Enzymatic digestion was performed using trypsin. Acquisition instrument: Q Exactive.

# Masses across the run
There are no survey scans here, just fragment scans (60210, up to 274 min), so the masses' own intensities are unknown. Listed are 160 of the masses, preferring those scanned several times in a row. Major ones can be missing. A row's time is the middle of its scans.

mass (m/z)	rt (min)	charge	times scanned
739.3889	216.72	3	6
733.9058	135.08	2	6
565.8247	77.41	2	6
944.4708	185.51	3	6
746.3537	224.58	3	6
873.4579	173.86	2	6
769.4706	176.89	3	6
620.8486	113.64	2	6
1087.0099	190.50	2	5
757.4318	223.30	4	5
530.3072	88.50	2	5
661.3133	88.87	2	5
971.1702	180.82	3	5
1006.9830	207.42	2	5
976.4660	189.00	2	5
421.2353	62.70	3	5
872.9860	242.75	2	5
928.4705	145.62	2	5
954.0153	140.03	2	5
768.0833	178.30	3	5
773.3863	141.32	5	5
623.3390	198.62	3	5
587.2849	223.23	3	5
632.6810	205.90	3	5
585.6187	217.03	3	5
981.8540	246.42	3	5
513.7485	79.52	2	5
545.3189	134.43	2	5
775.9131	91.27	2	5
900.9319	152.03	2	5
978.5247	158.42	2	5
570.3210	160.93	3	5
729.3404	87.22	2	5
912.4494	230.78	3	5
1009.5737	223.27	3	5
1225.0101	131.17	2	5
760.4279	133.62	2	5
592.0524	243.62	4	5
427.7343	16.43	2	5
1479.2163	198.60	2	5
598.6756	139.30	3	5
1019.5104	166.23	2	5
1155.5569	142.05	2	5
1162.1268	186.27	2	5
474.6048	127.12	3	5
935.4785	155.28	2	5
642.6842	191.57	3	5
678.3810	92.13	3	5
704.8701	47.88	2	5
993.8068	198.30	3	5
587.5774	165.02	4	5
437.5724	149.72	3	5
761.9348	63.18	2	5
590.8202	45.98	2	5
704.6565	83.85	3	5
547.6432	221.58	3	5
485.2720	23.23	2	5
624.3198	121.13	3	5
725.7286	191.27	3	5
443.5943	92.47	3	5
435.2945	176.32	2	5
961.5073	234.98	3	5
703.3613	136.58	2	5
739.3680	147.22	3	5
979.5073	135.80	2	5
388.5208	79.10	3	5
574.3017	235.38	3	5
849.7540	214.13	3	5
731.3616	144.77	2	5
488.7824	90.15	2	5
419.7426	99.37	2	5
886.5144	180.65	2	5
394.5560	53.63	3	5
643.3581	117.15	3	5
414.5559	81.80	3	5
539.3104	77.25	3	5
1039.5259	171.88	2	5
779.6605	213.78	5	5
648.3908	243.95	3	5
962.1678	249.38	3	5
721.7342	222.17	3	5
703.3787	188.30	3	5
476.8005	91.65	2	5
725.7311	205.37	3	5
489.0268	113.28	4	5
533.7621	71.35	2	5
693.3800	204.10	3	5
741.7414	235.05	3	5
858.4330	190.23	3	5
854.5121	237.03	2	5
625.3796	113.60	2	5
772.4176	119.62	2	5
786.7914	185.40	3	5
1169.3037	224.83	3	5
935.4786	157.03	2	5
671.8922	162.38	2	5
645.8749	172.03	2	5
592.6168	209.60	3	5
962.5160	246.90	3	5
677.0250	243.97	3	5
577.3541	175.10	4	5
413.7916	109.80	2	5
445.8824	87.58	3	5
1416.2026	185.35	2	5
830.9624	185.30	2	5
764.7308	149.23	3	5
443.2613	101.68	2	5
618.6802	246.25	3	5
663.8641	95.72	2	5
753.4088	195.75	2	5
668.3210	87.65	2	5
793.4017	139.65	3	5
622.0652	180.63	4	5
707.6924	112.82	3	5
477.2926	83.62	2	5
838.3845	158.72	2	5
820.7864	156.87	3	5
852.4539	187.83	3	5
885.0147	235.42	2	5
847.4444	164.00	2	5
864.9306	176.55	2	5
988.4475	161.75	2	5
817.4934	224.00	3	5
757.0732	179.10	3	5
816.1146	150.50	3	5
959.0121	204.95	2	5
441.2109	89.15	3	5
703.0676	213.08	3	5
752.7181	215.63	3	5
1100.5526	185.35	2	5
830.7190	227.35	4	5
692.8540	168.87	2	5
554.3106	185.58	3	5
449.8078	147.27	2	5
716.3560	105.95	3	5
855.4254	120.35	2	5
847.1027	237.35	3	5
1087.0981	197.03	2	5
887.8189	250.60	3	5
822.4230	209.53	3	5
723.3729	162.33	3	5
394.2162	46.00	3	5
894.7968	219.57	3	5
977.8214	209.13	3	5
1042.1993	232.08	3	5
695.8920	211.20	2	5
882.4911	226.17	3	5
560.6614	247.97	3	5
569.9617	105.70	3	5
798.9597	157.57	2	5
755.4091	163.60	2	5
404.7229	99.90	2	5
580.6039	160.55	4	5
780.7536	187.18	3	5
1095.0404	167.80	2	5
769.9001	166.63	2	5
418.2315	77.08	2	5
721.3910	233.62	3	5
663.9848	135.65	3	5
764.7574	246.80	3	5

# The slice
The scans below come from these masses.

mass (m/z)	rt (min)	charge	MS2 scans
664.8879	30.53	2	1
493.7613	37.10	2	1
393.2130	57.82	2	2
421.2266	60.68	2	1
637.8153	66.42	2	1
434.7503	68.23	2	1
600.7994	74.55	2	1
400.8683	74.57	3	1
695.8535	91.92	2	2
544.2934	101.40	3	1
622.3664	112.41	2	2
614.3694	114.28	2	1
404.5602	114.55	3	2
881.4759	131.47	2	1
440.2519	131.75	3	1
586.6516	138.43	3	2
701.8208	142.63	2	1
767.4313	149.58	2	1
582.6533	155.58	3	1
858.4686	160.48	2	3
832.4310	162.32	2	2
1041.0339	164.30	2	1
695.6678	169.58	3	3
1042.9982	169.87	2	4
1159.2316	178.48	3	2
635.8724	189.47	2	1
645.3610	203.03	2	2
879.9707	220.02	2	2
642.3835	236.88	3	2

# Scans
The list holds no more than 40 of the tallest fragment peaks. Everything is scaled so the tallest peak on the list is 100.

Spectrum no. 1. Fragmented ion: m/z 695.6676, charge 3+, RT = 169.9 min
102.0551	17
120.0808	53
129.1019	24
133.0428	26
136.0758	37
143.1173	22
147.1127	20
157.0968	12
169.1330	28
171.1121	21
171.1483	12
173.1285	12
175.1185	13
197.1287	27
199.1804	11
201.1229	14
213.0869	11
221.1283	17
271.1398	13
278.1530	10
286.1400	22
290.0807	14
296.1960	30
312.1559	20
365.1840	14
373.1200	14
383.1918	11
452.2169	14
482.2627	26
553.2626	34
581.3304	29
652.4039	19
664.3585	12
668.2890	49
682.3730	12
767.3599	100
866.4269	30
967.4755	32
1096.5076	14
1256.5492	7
Sequence: VADPVVTFC[Carbamidomethyl]ETVVDTSSMK - 0.99
Marked peaks:
102.0551  imm(E)
120.0808  imm(F)
129.1019  y1-18
133.0428  imm(C(cam))
143.1173  a2
147.1127  y1
169.1330  internal PV-28
171.1121  b2
173.1285  internal VT-28
197.1287  internal PV
201.1229  internal VT
213.0869  internal DP
278.1530  y2
286.1400  b3
290.0807  internal C[Carbamidomethyl]E
296.1960  internal PVV
312.1559  internal DPV
365.1840  y3
383.1918  b4
452.2169  y4
482.2627  b5
553.2626  y5
581.3304  b6
664.3585  b7-18
668.2890  y6
682.3730  b7
767.3599  y7
866.4269  y8
967.4755  y9
1096.5076  y10
1256.5492  y11

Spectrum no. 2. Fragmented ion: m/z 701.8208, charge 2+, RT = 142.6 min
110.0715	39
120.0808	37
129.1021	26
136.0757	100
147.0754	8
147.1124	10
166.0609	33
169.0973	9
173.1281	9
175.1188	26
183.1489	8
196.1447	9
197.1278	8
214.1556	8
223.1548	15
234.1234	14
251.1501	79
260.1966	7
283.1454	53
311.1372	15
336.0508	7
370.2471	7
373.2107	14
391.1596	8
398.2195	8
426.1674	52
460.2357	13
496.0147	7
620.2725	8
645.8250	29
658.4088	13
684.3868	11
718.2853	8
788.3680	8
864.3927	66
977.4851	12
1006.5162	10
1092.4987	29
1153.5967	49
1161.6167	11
Sequence: YFDLPFC[Carbamidomethyl]SPEK - 0.99
Marked peaks:
120.0808  imm(F)
129.1021  y1-18
136.0757  imm(Y)
147.1124  y1
283.1454  a2
311.1372  b2
373.2107  y3
426.1674  b3
460.2357  y4
620.2725  y5
718.2853  internal PFC[Carbamidomethyl]SPE
864.3927  y7
977.4851  y8
1092.4987  y9

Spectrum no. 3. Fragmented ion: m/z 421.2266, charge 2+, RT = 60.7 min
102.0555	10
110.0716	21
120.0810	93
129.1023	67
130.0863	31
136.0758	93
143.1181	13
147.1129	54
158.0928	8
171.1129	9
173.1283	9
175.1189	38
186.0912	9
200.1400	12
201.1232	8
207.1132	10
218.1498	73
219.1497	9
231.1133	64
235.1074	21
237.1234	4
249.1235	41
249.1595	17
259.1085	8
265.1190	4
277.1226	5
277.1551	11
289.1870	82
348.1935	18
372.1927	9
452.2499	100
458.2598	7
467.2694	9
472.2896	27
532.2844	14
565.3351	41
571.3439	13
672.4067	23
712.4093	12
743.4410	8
Sequence: EFLYAAK - 0.99
Marked peaks:
102.0555  a1
120.0810  imm(F)
129.1023  y1-18
130.0863  y1-17
136.0758  imm(Y)
147.1129  y1
200.1400  y2-18
201.1232  y2-17
207.1132  internal YA-28
218.1498  y2
235.1074  internal YA
249.1235  a2
249.1595  internal LY-28
259.1085  b2-18
277.1551  internal LY
289.1870  y3
348.1935  y6-17(2+)
372.1927  b3-18
452.2499  y4
565.3351  y5
712.4093  y6

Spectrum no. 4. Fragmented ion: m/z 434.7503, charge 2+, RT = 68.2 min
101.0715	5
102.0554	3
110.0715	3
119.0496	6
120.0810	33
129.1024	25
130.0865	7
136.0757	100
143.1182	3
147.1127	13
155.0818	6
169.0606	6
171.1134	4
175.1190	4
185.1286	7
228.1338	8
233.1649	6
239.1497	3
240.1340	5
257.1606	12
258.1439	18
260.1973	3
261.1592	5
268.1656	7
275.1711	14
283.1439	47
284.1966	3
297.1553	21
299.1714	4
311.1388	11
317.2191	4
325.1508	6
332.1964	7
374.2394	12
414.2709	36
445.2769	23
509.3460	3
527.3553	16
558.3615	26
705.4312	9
Sequence: YFIAVQK - 0.99
Marked peaks:
101.0715  imm(Q)
120.0810  imm(F)
129.1024  y1-18
130.0865  y1-17
136.0757  imm(Y)
143.1182  internal AV-28
147.1127  y1
171.1134  internal AV
185.1286  internal IA
228.1338  internal VQ
233.1649  internal FI-28
257.1606  y2-18
258.1439  y2-17
261.1592  internal FI
275.1711  y2
283.1439  a2
284.1966  internal IAV
299.1714  internal AVQ
311.1388  b2
332.1964  internal FIA
374.2394  y3
445.2769  y4
558.3615  y5
705.4312  y6

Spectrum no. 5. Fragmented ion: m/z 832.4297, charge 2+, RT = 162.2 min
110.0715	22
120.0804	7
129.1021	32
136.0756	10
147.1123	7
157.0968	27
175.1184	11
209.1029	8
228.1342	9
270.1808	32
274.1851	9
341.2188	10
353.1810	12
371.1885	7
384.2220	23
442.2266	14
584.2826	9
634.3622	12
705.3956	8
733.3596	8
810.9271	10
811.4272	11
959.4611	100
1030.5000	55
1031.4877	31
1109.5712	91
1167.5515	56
Sequence: [Carbamyl]-ILNIHAPEWSGEVR - 0.85 or none of these - 0.15
Marked peaks:
110.0715  imm(H)
129.1021  a1
157.0968  b1
175.1184  y1
209.1029  internal HA
228.1342  internal LN
270.1808  b2
274.1851  y2
341.2188  internal LNI
384.2220  b3
584.2826  y10(2+)
634.3622  b5
705.3956  b6
733.3596  y6
959.4611  y8
1030.5000  y9
1167.5515  y10

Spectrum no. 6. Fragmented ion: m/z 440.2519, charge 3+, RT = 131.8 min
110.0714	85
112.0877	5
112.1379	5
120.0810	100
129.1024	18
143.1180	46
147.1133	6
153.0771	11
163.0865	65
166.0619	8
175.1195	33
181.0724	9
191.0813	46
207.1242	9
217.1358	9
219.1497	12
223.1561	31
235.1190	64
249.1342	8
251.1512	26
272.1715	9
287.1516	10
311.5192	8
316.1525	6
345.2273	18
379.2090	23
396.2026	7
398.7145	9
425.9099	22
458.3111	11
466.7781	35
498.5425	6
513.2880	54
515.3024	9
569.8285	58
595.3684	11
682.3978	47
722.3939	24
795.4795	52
Sequence: unidentified

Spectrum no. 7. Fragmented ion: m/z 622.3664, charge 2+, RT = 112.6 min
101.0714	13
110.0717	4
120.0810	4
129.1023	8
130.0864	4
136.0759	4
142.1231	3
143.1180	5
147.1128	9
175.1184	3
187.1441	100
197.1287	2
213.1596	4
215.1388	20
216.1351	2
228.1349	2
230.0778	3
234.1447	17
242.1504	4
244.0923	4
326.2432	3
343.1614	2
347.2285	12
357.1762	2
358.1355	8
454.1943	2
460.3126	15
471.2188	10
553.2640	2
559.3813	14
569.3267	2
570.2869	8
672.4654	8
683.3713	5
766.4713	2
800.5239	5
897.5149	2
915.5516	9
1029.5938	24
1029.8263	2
Sequence: none found

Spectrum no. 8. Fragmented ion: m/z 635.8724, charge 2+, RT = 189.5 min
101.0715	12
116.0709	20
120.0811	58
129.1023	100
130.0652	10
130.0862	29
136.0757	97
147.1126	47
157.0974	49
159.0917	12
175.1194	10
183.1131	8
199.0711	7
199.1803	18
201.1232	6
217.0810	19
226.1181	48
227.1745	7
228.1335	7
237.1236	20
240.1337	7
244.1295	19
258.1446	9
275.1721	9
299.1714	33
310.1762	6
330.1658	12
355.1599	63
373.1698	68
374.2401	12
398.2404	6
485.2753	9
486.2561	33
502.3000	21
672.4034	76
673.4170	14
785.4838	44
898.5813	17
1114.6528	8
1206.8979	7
Sequence: [Carbamyl]-LSELLGIQVQK - 0.90
Marked peaks:
101.0715  imm(Q)
129.1023  a1
130.0862  y1-17
147.1126  y1
157.0974  b1
199.0711  internal SE-18
199.1803  internal LL-28
217.0810  internal SE
226.1181  b2-18
227.1745  internal LL
228.1335  internal QV
244.1295  b2
258.1446  y2-17
275.1721  y2
299.1714  internal GIQ
330.1658  internal SEL
355.1599  b3-18
373.1698  b3
374.2401  y3
398.2404  internal GIQV
485.2753  y4-17
486.2561  b4
502.3000  y4
672.4034  y6
785.4838  y7
898.5813  y8
1114.6528  y10

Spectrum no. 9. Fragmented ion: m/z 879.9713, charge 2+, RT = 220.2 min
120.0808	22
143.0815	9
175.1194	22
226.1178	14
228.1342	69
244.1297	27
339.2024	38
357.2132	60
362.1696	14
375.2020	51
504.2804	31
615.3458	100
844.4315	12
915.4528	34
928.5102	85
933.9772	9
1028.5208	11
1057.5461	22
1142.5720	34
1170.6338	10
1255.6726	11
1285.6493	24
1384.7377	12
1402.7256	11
Sequence: [Carbamyl]-VTLFLNLANDPTIER - 0.90
Marked peaks:
120.0808  imm(F)
143.0815  b1
175.1194  y1
226.1178  b2-18
228.1342  internal LN
244.1297  b2
339.2024  b3-18
357.2132  b3
375.2020  internal FLN
504.2804  b4
615.3458  y5
915.4528  y8
1028.5208  y9
1142.5720  y10
1255.6726  y11
1384.7377  y12-18
1402.7256  y12

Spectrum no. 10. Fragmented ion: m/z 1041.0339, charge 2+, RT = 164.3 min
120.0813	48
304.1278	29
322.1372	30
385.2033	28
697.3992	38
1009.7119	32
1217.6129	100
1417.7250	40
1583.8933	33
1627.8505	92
Sequence: SSFMPISINTGTFPGTPAVR as its M+1 isotope - 0.90
Marked peaks:
120.0813  imm(F)
304.1278  b3-18
322.1372  b3
697.3992  y7
1217.6129  y12
1417.7250  y14
1627.8505  y16

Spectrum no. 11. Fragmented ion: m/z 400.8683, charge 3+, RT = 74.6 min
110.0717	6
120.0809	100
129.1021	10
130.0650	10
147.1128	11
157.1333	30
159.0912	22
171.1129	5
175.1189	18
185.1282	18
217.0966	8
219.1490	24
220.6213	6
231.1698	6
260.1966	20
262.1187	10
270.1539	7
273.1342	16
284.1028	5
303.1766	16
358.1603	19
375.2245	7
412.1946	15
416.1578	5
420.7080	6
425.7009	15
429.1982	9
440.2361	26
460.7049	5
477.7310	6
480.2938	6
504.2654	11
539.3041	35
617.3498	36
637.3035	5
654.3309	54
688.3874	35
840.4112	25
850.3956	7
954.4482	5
Sequence: VFNWDVHQR - 0.99
Marked peaks:
110.0717  imm(H)
120.0809  imm(F)
159.0912  imm(W)
175.1189  y1
219.1490  a2
220.6213  y3(2+)
262.1187  internal FN
270.1539  y4(2+)
303.1766  y2
412.1946  y6-17(2+)
416.1578  internal NWD
420.7080  y6(2+)
440.2361  y3
477.7310  y7(2+)
539.3041  y4
637.3035  y5-17
654.3309  y5
840.4112  y6
954.4482  y7

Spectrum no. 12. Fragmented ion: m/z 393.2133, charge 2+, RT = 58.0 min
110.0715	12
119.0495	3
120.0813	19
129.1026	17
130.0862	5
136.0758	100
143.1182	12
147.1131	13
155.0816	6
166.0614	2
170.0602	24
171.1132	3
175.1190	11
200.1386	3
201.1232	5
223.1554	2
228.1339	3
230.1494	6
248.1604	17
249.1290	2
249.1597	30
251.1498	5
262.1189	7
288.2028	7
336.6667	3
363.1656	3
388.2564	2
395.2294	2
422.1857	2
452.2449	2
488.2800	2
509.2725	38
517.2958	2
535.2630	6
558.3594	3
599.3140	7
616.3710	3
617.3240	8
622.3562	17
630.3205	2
Sequence: YLGGFTK - 0.99
Marked peaks:
120.0813  imm(F)
129.1026  y1-18
130.0862  y1-17
136.0758  imm(Y)
143.1182  internal LG-28
147.1131  y1
171.1132  internal LG
228.1339  internal LGG
230.1494  y2-18
248.1604  y2
249.1597  a2
262.1189  internal GGF
363.1656  internal GGFT
395.2294  y3
509.2725  y5
622.3562  y6

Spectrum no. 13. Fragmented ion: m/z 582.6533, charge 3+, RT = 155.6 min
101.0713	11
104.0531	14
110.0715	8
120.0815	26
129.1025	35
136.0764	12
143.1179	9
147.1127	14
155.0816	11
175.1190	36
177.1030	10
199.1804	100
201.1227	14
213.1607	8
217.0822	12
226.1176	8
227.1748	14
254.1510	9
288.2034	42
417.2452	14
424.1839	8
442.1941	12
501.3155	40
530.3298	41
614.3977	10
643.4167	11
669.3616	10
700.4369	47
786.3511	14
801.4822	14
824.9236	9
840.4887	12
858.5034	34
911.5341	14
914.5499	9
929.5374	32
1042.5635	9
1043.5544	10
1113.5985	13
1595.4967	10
Sequence: LISEATAMAGTGLIELR - 0.99
Marked peaks:
104.0531  imm(M)
175.1190  y1
199.1804  a2
201.1227  internal IS
217.0822  internal SE
227.1748  b2
288.2034  y2
417.2452  y3
530.3298  y4
643.4167  y5
700.4369  y6
801.4822  y7
840.4887  y8-18
858.5034  y8
911.5341  y9-18
929.5374  y9
1042.5635  y10-18
1043.5544  y10-17
1113.5985  y11-18

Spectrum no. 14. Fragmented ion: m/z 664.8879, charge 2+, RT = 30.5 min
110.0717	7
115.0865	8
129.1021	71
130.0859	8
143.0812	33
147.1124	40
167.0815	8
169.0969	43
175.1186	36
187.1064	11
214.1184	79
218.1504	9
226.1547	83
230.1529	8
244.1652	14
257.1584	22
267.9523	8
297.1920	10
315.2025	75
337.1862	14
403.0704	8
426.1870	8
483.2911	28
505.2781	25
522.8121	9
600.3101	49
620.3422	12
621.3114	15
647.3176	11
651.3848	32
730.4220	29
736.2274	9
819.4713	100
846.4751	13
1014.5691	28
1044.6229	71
Sequence: AAAAPKPAPAPAPAK - 0.99
Marked peaks:
115.0865  a2
129.1021  y1-18
130.0859  y1-17
143.0812  b2
147.1124  y1
169.0969  internal AP
214.1184  b3
218.1504  y2
226.1547  internal PK
297.1920  y3-18
315.2025  y3
337.1862  internal PAPA
483.2911  y5
505.2781  internal PAPAPA
522.8121  y11(2+)
651.3848  y7
819.4713  y9
846.4751  b10
1014.5691  b12
1044.6229  y11

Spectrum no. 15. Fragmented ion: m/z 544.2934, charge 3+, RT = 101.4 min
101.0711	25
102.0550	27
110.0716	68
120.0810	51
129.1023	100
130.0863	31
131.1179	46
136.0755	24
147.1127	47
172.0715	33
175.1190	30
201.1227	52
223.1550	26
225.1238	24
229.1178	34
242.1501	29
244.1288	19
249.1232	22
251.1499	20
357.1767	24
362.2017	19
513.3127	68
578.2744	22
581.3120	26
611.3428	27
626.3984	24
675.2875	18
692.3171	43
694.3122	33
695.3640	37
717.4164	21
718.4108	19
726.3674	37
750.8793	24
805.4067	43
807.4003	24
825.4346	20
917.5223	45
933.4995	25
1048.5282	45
Sequence: IQDLLDKLNSESQK - 0.99
Marked peaks:
101.0711  imm(Q)
102.0550  imm(E)
129.1023  y1-18
130.0863  y1-17
147.1127  y1
225.1238  b2-17
242.1501  b2
357.1767  b3
362.2017  y3
578.2744  y5
581.3120  y10(2+)
675.2875  y6-17
692.3171  y6
695.3640  y12(2+)
750.8793  y13-17(2+)
805.4067  y7
933.4995  y8
1048.5282  y9

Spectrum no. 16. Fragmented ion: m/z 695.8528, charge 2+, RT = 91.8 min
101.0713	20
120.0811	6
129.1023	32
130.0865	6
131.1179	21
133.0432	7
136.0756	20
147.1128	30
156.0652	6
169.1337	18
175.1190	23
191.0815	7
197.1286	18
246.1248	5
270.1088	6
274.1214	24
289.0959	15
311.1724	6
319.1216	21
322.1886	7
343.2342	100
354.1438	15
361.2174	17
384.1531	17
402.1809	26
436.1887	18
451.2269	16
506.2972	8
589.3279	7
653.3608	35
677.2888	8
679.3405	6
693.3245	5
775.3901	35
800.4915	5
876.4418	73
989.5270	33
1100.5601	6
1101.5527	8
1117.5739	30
Sequence: C[Carbamidomethyl]LQLLYMFFR - 0.80 or none of these - 0.20
Marked peaks:
101.0713  imm(Q)
120.0811  imm(F)
133.0432  a1
136.0756  imm(Y)
175.1190  y1
246.1248  a2
274.1214  b2
322.1886  y2
402.1809  b3
876.4418  y6
989.5270  y7
1100.5601  y8-17
1117.5739  y8

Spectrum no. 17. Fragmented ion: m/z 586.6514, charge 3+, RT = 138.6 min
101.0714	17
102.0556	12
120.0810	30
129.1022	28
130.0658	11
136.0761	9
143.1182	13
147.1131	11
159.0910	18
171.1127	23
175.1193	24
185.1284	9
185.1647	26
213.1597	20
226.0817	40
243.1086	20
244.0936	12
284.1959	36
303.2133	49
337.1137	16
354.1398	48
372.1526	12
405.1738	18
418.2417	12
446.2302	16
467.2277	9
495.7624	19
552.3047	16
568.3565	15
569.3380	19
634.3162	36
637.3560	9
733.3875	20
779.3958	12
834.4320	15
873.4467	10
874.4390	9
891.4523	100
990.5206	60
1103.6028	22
Sequence: ENQIAVIVGTVTDDKR - 0.99
Marked peaks:
101.0714  imm(Q)
102.0556  a1
143.1182  internal AV-28
171.1127  internal AV
175.1193  y1
185.1284  internal IA
185.1647  internal VI-28
213.1597  internal VI
226.0817  b2-18
243.1086  internal NQ
244.0936  b2
284.1959  internal IAV
303.2133  y2
354.1398  b3-18
372.1526  b3
418.2417  y3
446.2302  y8(2+)
467.2277  b4-18
495.7624  y9(2+)
552.3047  y10(2+)
634.3162  y5
637.3560  y12(2+)
733.3875  y6
834.4320  y7
873.4467  y8-18
874.4390  y8-17
891.4523  y8
990.5206  y9
1103.6028  y10

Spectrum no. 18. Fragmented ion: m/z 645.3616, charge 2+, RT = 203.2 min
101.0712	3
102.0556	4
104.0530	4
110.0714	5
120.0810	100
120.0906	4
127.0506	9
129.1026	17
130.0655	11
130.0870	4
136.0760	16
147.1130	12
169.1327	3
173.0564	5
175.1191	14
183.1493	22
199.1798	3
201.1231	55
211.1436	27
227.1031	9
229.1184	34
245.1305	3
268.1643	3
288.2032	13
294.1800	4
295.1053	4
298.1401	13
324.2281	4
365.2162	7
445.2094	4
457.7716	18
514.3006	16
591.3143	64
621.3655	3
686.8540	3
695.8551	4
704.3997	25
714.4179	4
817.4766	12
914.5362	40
Sequence: unidentified

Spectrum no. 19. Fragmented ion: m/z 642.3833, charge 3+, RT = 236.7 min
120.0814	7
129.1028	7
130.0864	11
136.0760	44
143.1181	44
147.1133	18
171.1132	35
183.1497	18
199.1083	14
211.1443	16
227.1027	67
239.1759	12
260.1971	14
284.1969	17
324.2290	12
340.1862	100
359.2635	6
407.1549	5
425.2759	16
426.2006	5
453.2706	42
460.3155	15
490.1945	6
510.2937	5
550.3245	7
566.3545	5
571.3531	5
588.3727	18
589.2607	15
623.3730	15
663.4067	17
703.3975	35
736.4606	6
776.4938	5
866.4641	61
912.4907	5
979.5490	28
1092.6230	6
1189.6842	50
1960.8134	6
Sequence: GLLPELLPLLYDQTVIK - 0.99
Marked peaks:
129.1028  y1-18
130.0864  y1-17
136.0760  imm(Y)
143.1181  a2
147.1133  y1
171.1132  b2
183.1497  internal LP-28
199.1083  internal PE-28
211.1443  internal LP
227.1027  internal PE
260.1971  y2
284.1969  b3
324.2290  internal LLP
340.1862  internal LPE
359.2635  y3
407.1549  internal YDQ
453.2706  internal LLPE
460.3155  y4
510.2937  b5
550.3245  internal PELLP
588.3727  y5
623.3730  b6
663.4067  internal PELLPL
703.3975  y6
736.4606  b7
866.4641  y7
979.5490  y8
1092.6230  y9
1189.6842  y10

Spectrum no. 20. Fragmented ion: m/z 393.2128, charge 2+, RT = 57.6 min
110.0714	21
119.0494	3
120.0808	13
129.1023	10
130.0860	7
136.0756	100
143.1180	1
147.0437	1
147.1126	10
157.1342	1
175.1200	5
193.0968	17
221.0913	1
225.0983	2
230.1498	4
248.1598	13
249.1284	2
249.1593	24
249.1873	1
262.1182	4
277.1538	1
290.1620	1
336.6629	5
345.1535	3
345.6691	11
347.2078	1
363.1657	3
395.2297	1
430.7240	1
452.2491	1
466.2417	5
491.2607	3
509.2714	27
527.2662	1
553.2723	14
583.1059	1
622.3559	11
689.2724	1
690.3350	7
Same precursor as scan 12 and at about the same time. The peaks in common include that scan's y1, y2, y3, y5 and y6.
Sequence: YLGGFTK - 0.99
Marked peaks:
120.0808  imm(F)
129.1023  y1-18
130.0860  y1-17
136.0756  imm(Y)
147.1126  y1
230.1498  y2-18
248.1598  y2
249.1593  a2
262.1182  internal GGF
277.1538  b2
363.1657  internal GGFT
395.2297  y3
452.2491  y4
491.2607  y5-18
509.2714  y5
622.3559  y6

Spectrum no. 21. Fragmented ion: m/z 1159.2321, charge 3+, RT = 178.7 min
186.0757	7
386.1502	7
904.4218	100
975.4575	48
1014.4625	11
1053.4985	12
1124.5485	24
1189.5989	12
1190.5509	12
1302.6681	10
Sequence: HTGAGILSMANAGPNTNGSQFFITLAPC[Carbamidomethyl]QSLDGK - 0.60 or none of these - 0.40
Marked peaks:
386.1502  internal PC[Carbamidomethyl]Q
904.4218  y8
975.4575  y9
1053.4985  b11
1124.5485  b12
1189.5989  y11
1302.6681  y12

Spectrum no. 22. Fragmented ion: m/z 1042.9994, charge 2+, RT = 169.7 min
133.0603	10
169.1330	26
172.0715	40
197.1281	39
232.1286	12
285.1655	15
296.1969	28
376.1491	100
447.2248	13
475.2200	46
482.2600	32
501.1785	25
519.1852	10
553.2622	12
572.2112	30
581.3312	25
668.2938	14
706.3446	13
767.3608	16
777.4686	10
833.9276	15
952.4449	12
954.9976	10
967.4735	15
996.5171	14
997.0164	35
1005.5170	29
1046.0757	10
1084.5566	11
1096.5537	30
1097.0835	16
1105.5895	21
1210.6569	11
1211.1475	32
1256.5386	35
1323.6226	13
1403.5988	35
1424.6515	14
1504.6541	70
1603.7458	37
The same neutral mass as scan 1, at another charge and at about the same time. Recurring here: scan 1's b5, b6, y5, y6, y7, y9 and y11.
Sequence: VADPVVTFC[Carbamidomethyl]ETVVDTSSMK - 0.90
Marked peaks:
296.1969  internal PVV
482.2600  b5
553.2622  y5
581.3312  b6
668.2938  y6
767.3608  y7
967.4735  y9
1256.5386  y11
1403.5988  y12
1504.6541  y13
1603.7458  y14

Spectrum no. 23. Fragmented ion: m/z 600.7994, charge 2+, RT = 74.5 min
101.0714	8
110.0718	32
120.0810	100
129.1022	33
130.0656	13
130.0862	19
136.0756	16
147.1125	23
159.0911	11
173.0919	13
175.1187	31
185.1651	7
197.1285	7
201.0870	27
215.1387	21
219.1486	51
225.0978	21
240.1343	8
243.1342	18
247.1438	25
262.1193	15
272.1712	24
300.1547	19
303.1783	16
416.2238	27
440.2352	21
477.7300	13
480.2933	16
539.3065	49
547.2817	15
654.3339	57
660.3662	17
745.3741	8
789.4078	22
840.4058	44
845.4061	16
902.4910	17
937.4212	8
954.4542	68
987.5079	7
Same neutral mass as scan 11, at another charge and at about the same time. The peaks in common include scan 11's y1, y2, y3, y4, y5, y6, y7 and y7(2+).
Sequence: VFNWDVHQR - 0.99
Marked peaks:
101.0714  imm(Q)
110.0718  imm(H)
120.0810  imm(F)
159.0911  imm(W)
175.1187  y1
219.1486  a2
247.1438  b2
262.1193  internal FN
303.1783  y2
440.2352  y3
477.7300  y7(2+)
539.3065  y4
654.3339  y5
840.4058  y6
937.4212  y7-17
954.4542  y7

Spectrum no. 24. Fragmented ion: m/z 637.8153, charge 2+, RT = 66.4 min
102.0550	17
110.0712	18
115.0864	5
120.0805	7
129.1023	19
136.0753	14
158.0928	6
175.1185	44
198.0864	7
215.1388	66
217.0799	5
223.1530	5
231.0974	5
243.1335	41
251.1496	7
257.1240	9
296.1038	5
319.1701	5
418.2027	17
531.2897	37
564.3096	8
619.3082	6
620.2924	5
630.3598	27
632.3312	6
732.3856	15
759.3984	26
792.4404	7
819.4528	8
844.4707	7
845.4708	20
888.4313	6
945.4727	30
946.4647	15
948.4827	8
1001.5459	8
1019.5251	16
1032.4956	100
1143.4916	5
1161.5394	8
Sequence: LESGEEVLQDR - 0.99
Marked peaks:
102.0550  imm(E)
158.0928  y1-17
175.1185  y1
215.1388  a2
217.0799  internal ES
243.1335  b2
418.2027  y3
531.2897  y4
630.3598  y5
759.3984  y6
888.4313  y7
945.4727  y8
1032.4956  y9
1161.5394  y10

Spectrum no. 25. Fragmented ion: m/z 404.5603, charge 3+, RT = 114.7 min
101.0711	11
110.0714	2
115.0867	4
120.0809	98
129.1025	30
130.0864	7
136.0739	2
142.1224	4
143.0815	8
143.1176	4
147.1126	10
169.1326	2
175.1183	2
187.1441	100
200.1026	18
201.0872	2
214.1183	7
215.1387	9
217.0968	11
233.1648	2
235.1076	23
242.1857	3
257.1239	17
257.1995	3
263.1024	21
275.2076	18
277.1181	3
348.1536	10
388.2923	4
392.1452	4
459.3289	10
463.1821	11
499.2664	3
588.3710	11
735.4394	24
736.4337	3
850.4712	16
Sequence: TIFDFEAIKK - 0.99
Marked peaks:
120.0809  imm(F)
129.1025  y1-18
130.0864  y1-17
147.1126  y1
187.1441  a2
201.0872  internal EA
215.1387  b2
235.1076  internal FD-28
242.1857  internal IK
257.1995  y2-18
263.1024  internal FD
275.2076  y2
277.1181  internal FE
348.1536  internal FEA
388.2923  y3
392.1452  internal DFE
459.3289  y4
463.1821  internal DFEA
499.2664  y8(2+)
588.3710  y5
735.4394  y6
850.4712  y7

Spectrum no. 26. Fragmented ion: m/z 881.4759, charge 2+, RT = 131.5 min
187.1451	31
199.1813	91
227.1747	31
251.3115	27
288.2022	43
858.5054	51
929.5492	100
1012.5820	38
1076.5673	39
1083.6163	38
Relative to scan 13, the neutral mass is about 16.00 Da heavier. Shared peaks include scan 13's b2, y2, y8 and y9.
Sequence: LISEATAM[Oxidation]AGTGLIELR - 0.90
Marked peaks:
199.1813  a2
227.1747  b2
288.2022  y2
858.5054  y8
929.5492  y9
1012.5820  y10-64
1076.5673  y10
1083.6163  y11-64

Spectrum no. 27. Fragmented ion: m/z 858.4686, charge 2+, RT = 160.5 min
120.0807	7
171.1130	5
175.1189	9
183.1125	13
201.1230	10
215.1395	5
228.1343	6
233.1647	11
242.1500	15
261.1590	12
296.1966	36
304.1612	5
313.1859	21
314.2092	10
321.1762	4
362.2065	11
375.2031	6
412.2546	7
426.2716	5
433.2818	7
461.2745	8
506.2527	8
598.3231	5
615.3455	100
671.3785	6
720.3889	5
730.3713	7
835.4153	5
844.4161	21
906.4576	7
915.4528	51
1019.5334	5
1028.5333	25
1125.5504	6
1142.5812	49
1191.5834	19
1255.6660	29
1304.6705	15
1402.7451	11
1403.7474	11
Compared with scan 9, the neutral mass is about 43.01 Da lighter. Recurring here: that scan's y1, y5, y8, y9, y10, y11 and y12. Moved by the same mass: scan 9's b2 to 201.1230, b3 to 314.2092, b4 to 461.2745.
Sequence: VTLFLNLANDPTIER - 0.99
Marked peaks:
120.0807  imm(F)
175.1189  y1
183.1125  b2-18
201.1230  b2
215.1395  internal TL
228.1343  internal LN
233.1647  internal LF-28
261.1590  internal LF
296.1966  b3-18
304.1612  y2
314.2092  b3
362.2065  internal TLF
375.2031  internal FLN
412.2546  internal LNLA
433.2818  a4
461.2745  b4
598.3231  y5-17
615.3455  y5
671.3785  b6-17
730.3713  y6
844.4161  y7
915.4528  y8
1028.5333  y9
1125.5504  y10-17
1142.5812  y10
1255.6660  y11
1402.7451  y12
1403.7474  y12+i

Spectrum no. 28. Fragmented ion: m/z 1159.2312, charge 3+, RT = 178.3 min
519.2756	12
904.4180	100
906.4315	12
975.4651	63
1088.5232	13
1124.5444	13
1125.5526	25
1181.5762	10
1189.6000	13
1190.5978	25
Sequence: HTGAGILSMANAGPNTNGSQFFITLAPC[Carbamidomethyl]QSLDGK - 0.60 or none of these - 0.40
Marked peaks:
519.2756  y5
904.4180  y8
975.4651  y9
1088.5232  y10
1124.5444  b12
1181.5762  b13
1189.6000  y11

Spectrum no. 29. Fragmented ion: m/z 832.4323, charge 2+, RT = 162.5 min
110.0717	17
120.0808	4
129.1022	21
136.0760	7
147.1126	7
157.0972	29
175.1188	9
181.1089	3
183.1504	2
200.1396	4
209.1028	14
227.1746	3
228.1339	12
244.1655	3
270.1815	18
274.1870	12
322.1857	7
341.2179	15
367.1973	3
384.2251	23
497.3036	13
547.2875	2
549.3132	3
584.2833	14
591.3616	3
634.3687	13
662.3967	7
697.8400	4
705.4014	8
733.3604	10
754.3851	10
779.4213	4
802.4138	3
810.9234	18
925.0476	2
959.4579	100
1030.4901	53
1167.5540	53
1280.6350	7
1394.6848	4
The same precursor as scan 5 and at about the same time. The peaks in common include scan 5's b6, y1, y2, y6, y8, y9, y10 and y10(2+).
Sequence: [Carbamyl]-ILNIHAPEWSGEVR - 0.90
Marked peaks:
110.0717  imm(H)
129.1022  a1
157.0972  b1
175.1188  y1
181.1089  internal HA-28
200.1396  internal LN-28
209.1028  internal HA
228.1339  internal LN
270.1815  b2
274.1870  y2
322.1857  internal IHA
341.2179  internal LNI
367.1973  b3-17
384.2251  b3
497.3036  b4
547.2875  y5
584.2833  y10(2+)
634.3687  b5
697.8400  y12(2+)
705.4014  b6
733.3604  y6
754.3851  y13(2+)
959.4579  y8
1030.4901  y9
1167.5540  y10
1280.6350  y11
1394.6848  y12

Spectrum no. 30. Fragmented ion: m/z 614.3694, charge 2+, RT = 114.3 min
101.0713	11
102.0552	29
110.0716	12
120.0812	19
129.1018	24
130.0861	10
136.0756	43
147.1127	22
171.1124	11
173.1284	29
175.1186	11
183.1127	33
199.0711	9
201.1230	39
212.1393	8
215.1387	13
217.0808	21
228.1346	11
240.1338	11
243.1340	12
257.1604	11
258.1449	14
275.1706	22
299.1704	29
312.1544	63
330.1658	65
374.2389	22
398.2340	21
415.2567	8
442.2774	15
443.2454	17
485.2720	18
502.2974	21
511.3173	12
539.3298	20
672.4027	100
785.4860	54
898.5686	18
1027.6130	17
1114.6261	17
Relative to scan 8, the neutral mass is about 43.01 Da lighter. Recurring here: scan 8's y1, y2, y3, y4, y6, y7 and y8. Shifted by that mass: scan 8's b2 to 201.1230, b3 to 330.1658, b4 to 443.2454.
Sequence: LSELLGIQVQK - 0.99
Marked peaks:
101.0713  imm(Q)
102.0552  imm(E)
129.1018  y1-18
130.0861  y1-17
147.1127  y1
171.1124  internal LG
173.1284  a2
183.1127  b2-18
199.0711  internal SE-18
201.1230  b2
215.1387  internal EL-28
217.0808  internal SE
228.1346  internal QV
243.1340  internal EL
257.1604  y2-18
258.1449  y2-17
275.1706  y2
299.1704  internal GIQ
312.1544  b3-18
330.1658  b3
374.2389  y3
415.2567  a4
443.2454  b4
485.2720  y4-17
502.2974  y4
672.4027  y6
785.4860  y7
898.5686  y8
1027.6130  y9

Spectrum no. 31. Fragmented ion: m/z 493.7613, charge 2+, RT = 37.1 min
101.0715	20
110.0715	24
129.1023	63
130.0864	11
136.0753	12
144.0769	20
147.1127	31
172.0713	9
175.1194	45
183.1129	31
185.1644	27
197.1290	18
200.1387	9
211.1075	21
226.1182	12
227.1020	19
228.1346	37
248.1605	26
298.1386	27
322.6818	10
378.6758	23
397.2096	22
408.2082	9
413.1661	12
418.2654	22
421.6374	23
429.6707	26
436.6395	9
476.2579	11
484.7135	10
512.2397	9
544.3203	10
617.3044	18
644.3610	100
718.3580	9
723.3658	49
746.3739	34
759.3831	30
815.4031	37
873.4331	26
Sequence: LNDPEAVTK - 0.99
Marked peaks:
129.1023  y1-18
130.0864  y1-17
147.1127  y1
200.1387  a2
211.1075  b2-17
228.1346  b2
248.1605  y2
298.1386  internal PEA
322.6818  y6(2+)
397.2096  internal PEAV
413.1661  internal DPEA
418.2654  y4
644.3610  y6
759.3831  y7
873.4331  y8

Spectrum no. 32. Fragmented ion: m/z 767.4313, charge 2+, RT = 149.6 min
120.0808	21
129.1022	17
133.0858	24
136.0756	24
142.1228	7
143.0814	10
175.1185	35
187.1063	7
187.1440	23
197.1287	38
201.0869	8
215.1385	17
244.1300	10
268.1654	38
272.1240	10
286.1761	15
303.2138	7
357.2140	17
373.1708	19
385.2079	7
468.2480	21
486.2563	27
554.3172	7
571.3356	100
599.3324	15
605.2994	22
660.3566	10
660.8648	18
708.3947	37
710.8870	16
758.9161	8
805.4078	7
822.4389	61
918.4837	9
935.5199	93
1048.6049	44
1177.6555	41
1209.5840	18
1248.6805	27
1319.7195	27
Sequence: LTAAEILNHPWIR - 0.99
Marked peaks:
143.0814  internal AA
175.1185  y1
187.1440  a2
197.1287  b2-18
201.0869  internal AE
215.1385  b2
244.1300  internal TAA
268.1654  b3-18
272.1240  internal AAE
286.1761  b3
357.2140  b4
373.1708  internal TAAE
385.2079  internal AAEI
468.2480  b5-18
486.2563  b5
571.3356  y4
599.3324  b6
660.3566  y11(2+)
708.3947  y5
710.8870  y12(2+)
758.9161  precursor-17(2+)
805.4078  y6-17
822.4389  y6
918.4837  y7-17
935.5199  y7
1048.6049  y8
1177.6555  y9
1248.6805  y10
1319.7195  y11

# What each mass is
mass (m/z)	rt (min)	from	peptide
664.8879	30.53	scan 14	AAAAPKPAPAPAPAK
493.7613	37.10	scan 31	LNDPEAVTK
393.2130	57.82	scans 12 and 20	YLGGFTK
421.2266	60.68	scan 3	EFLYAAK
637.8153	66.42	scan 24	LESGEEVLQDR
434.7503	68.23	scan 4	YFIAVQK
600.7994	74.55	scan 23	VFNWDVHQR
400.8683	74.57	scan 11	VFNWDVHQR
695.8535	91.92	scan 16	C[Carbamidomethyl]LQLLYMFFR (uncertain)
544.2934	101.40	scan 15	IQDLLDKLNSESQK
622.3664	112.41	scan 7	unknown
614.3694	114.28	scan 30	LSELLGIQVQK
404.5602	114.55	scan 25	TIFDFEAIKK
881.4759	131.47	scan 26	LISEATAM[Oxidation]AGTGLIELR
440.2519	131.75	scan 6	unknown
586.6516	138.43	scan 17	ENQIAVIVGTVTDDKR
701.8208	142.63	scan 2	YFDLPFC[Carbamidomethyl]SPEK
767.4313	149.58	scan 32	LTAAEILNHPWIR
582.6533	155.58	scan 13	LISEATAMAGTGLIELR
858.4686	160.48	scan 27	VTLFLNLANDPTIER
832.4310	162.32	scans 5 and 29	[Carbamyl]-ILNIHAPEWSGEVR
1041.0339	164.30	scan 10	SSFMPISINTGTFPGTPAVR as its M+1 isotope
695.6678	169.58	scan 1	VADPVVTFC[Carbamidomethyl]ETVVDTSSMK
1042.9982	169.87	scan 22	VADPVVTFC[Carbamidomethyl]ETVVDTSSMK
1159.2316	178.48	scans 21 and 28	HTGAGILSMANAGPNTNGSQFFITLAPC[Carbamidomethyl]QSLDGK (uncertain)
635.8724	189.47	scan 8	[Carbamyl]-LSELLGIQVQK
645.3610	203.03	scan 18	unknown
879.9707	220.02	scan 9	[Carbamyl]-VTLFLNLANDPTIER
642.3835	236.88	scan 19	GLLPELLPLLYDQTVIK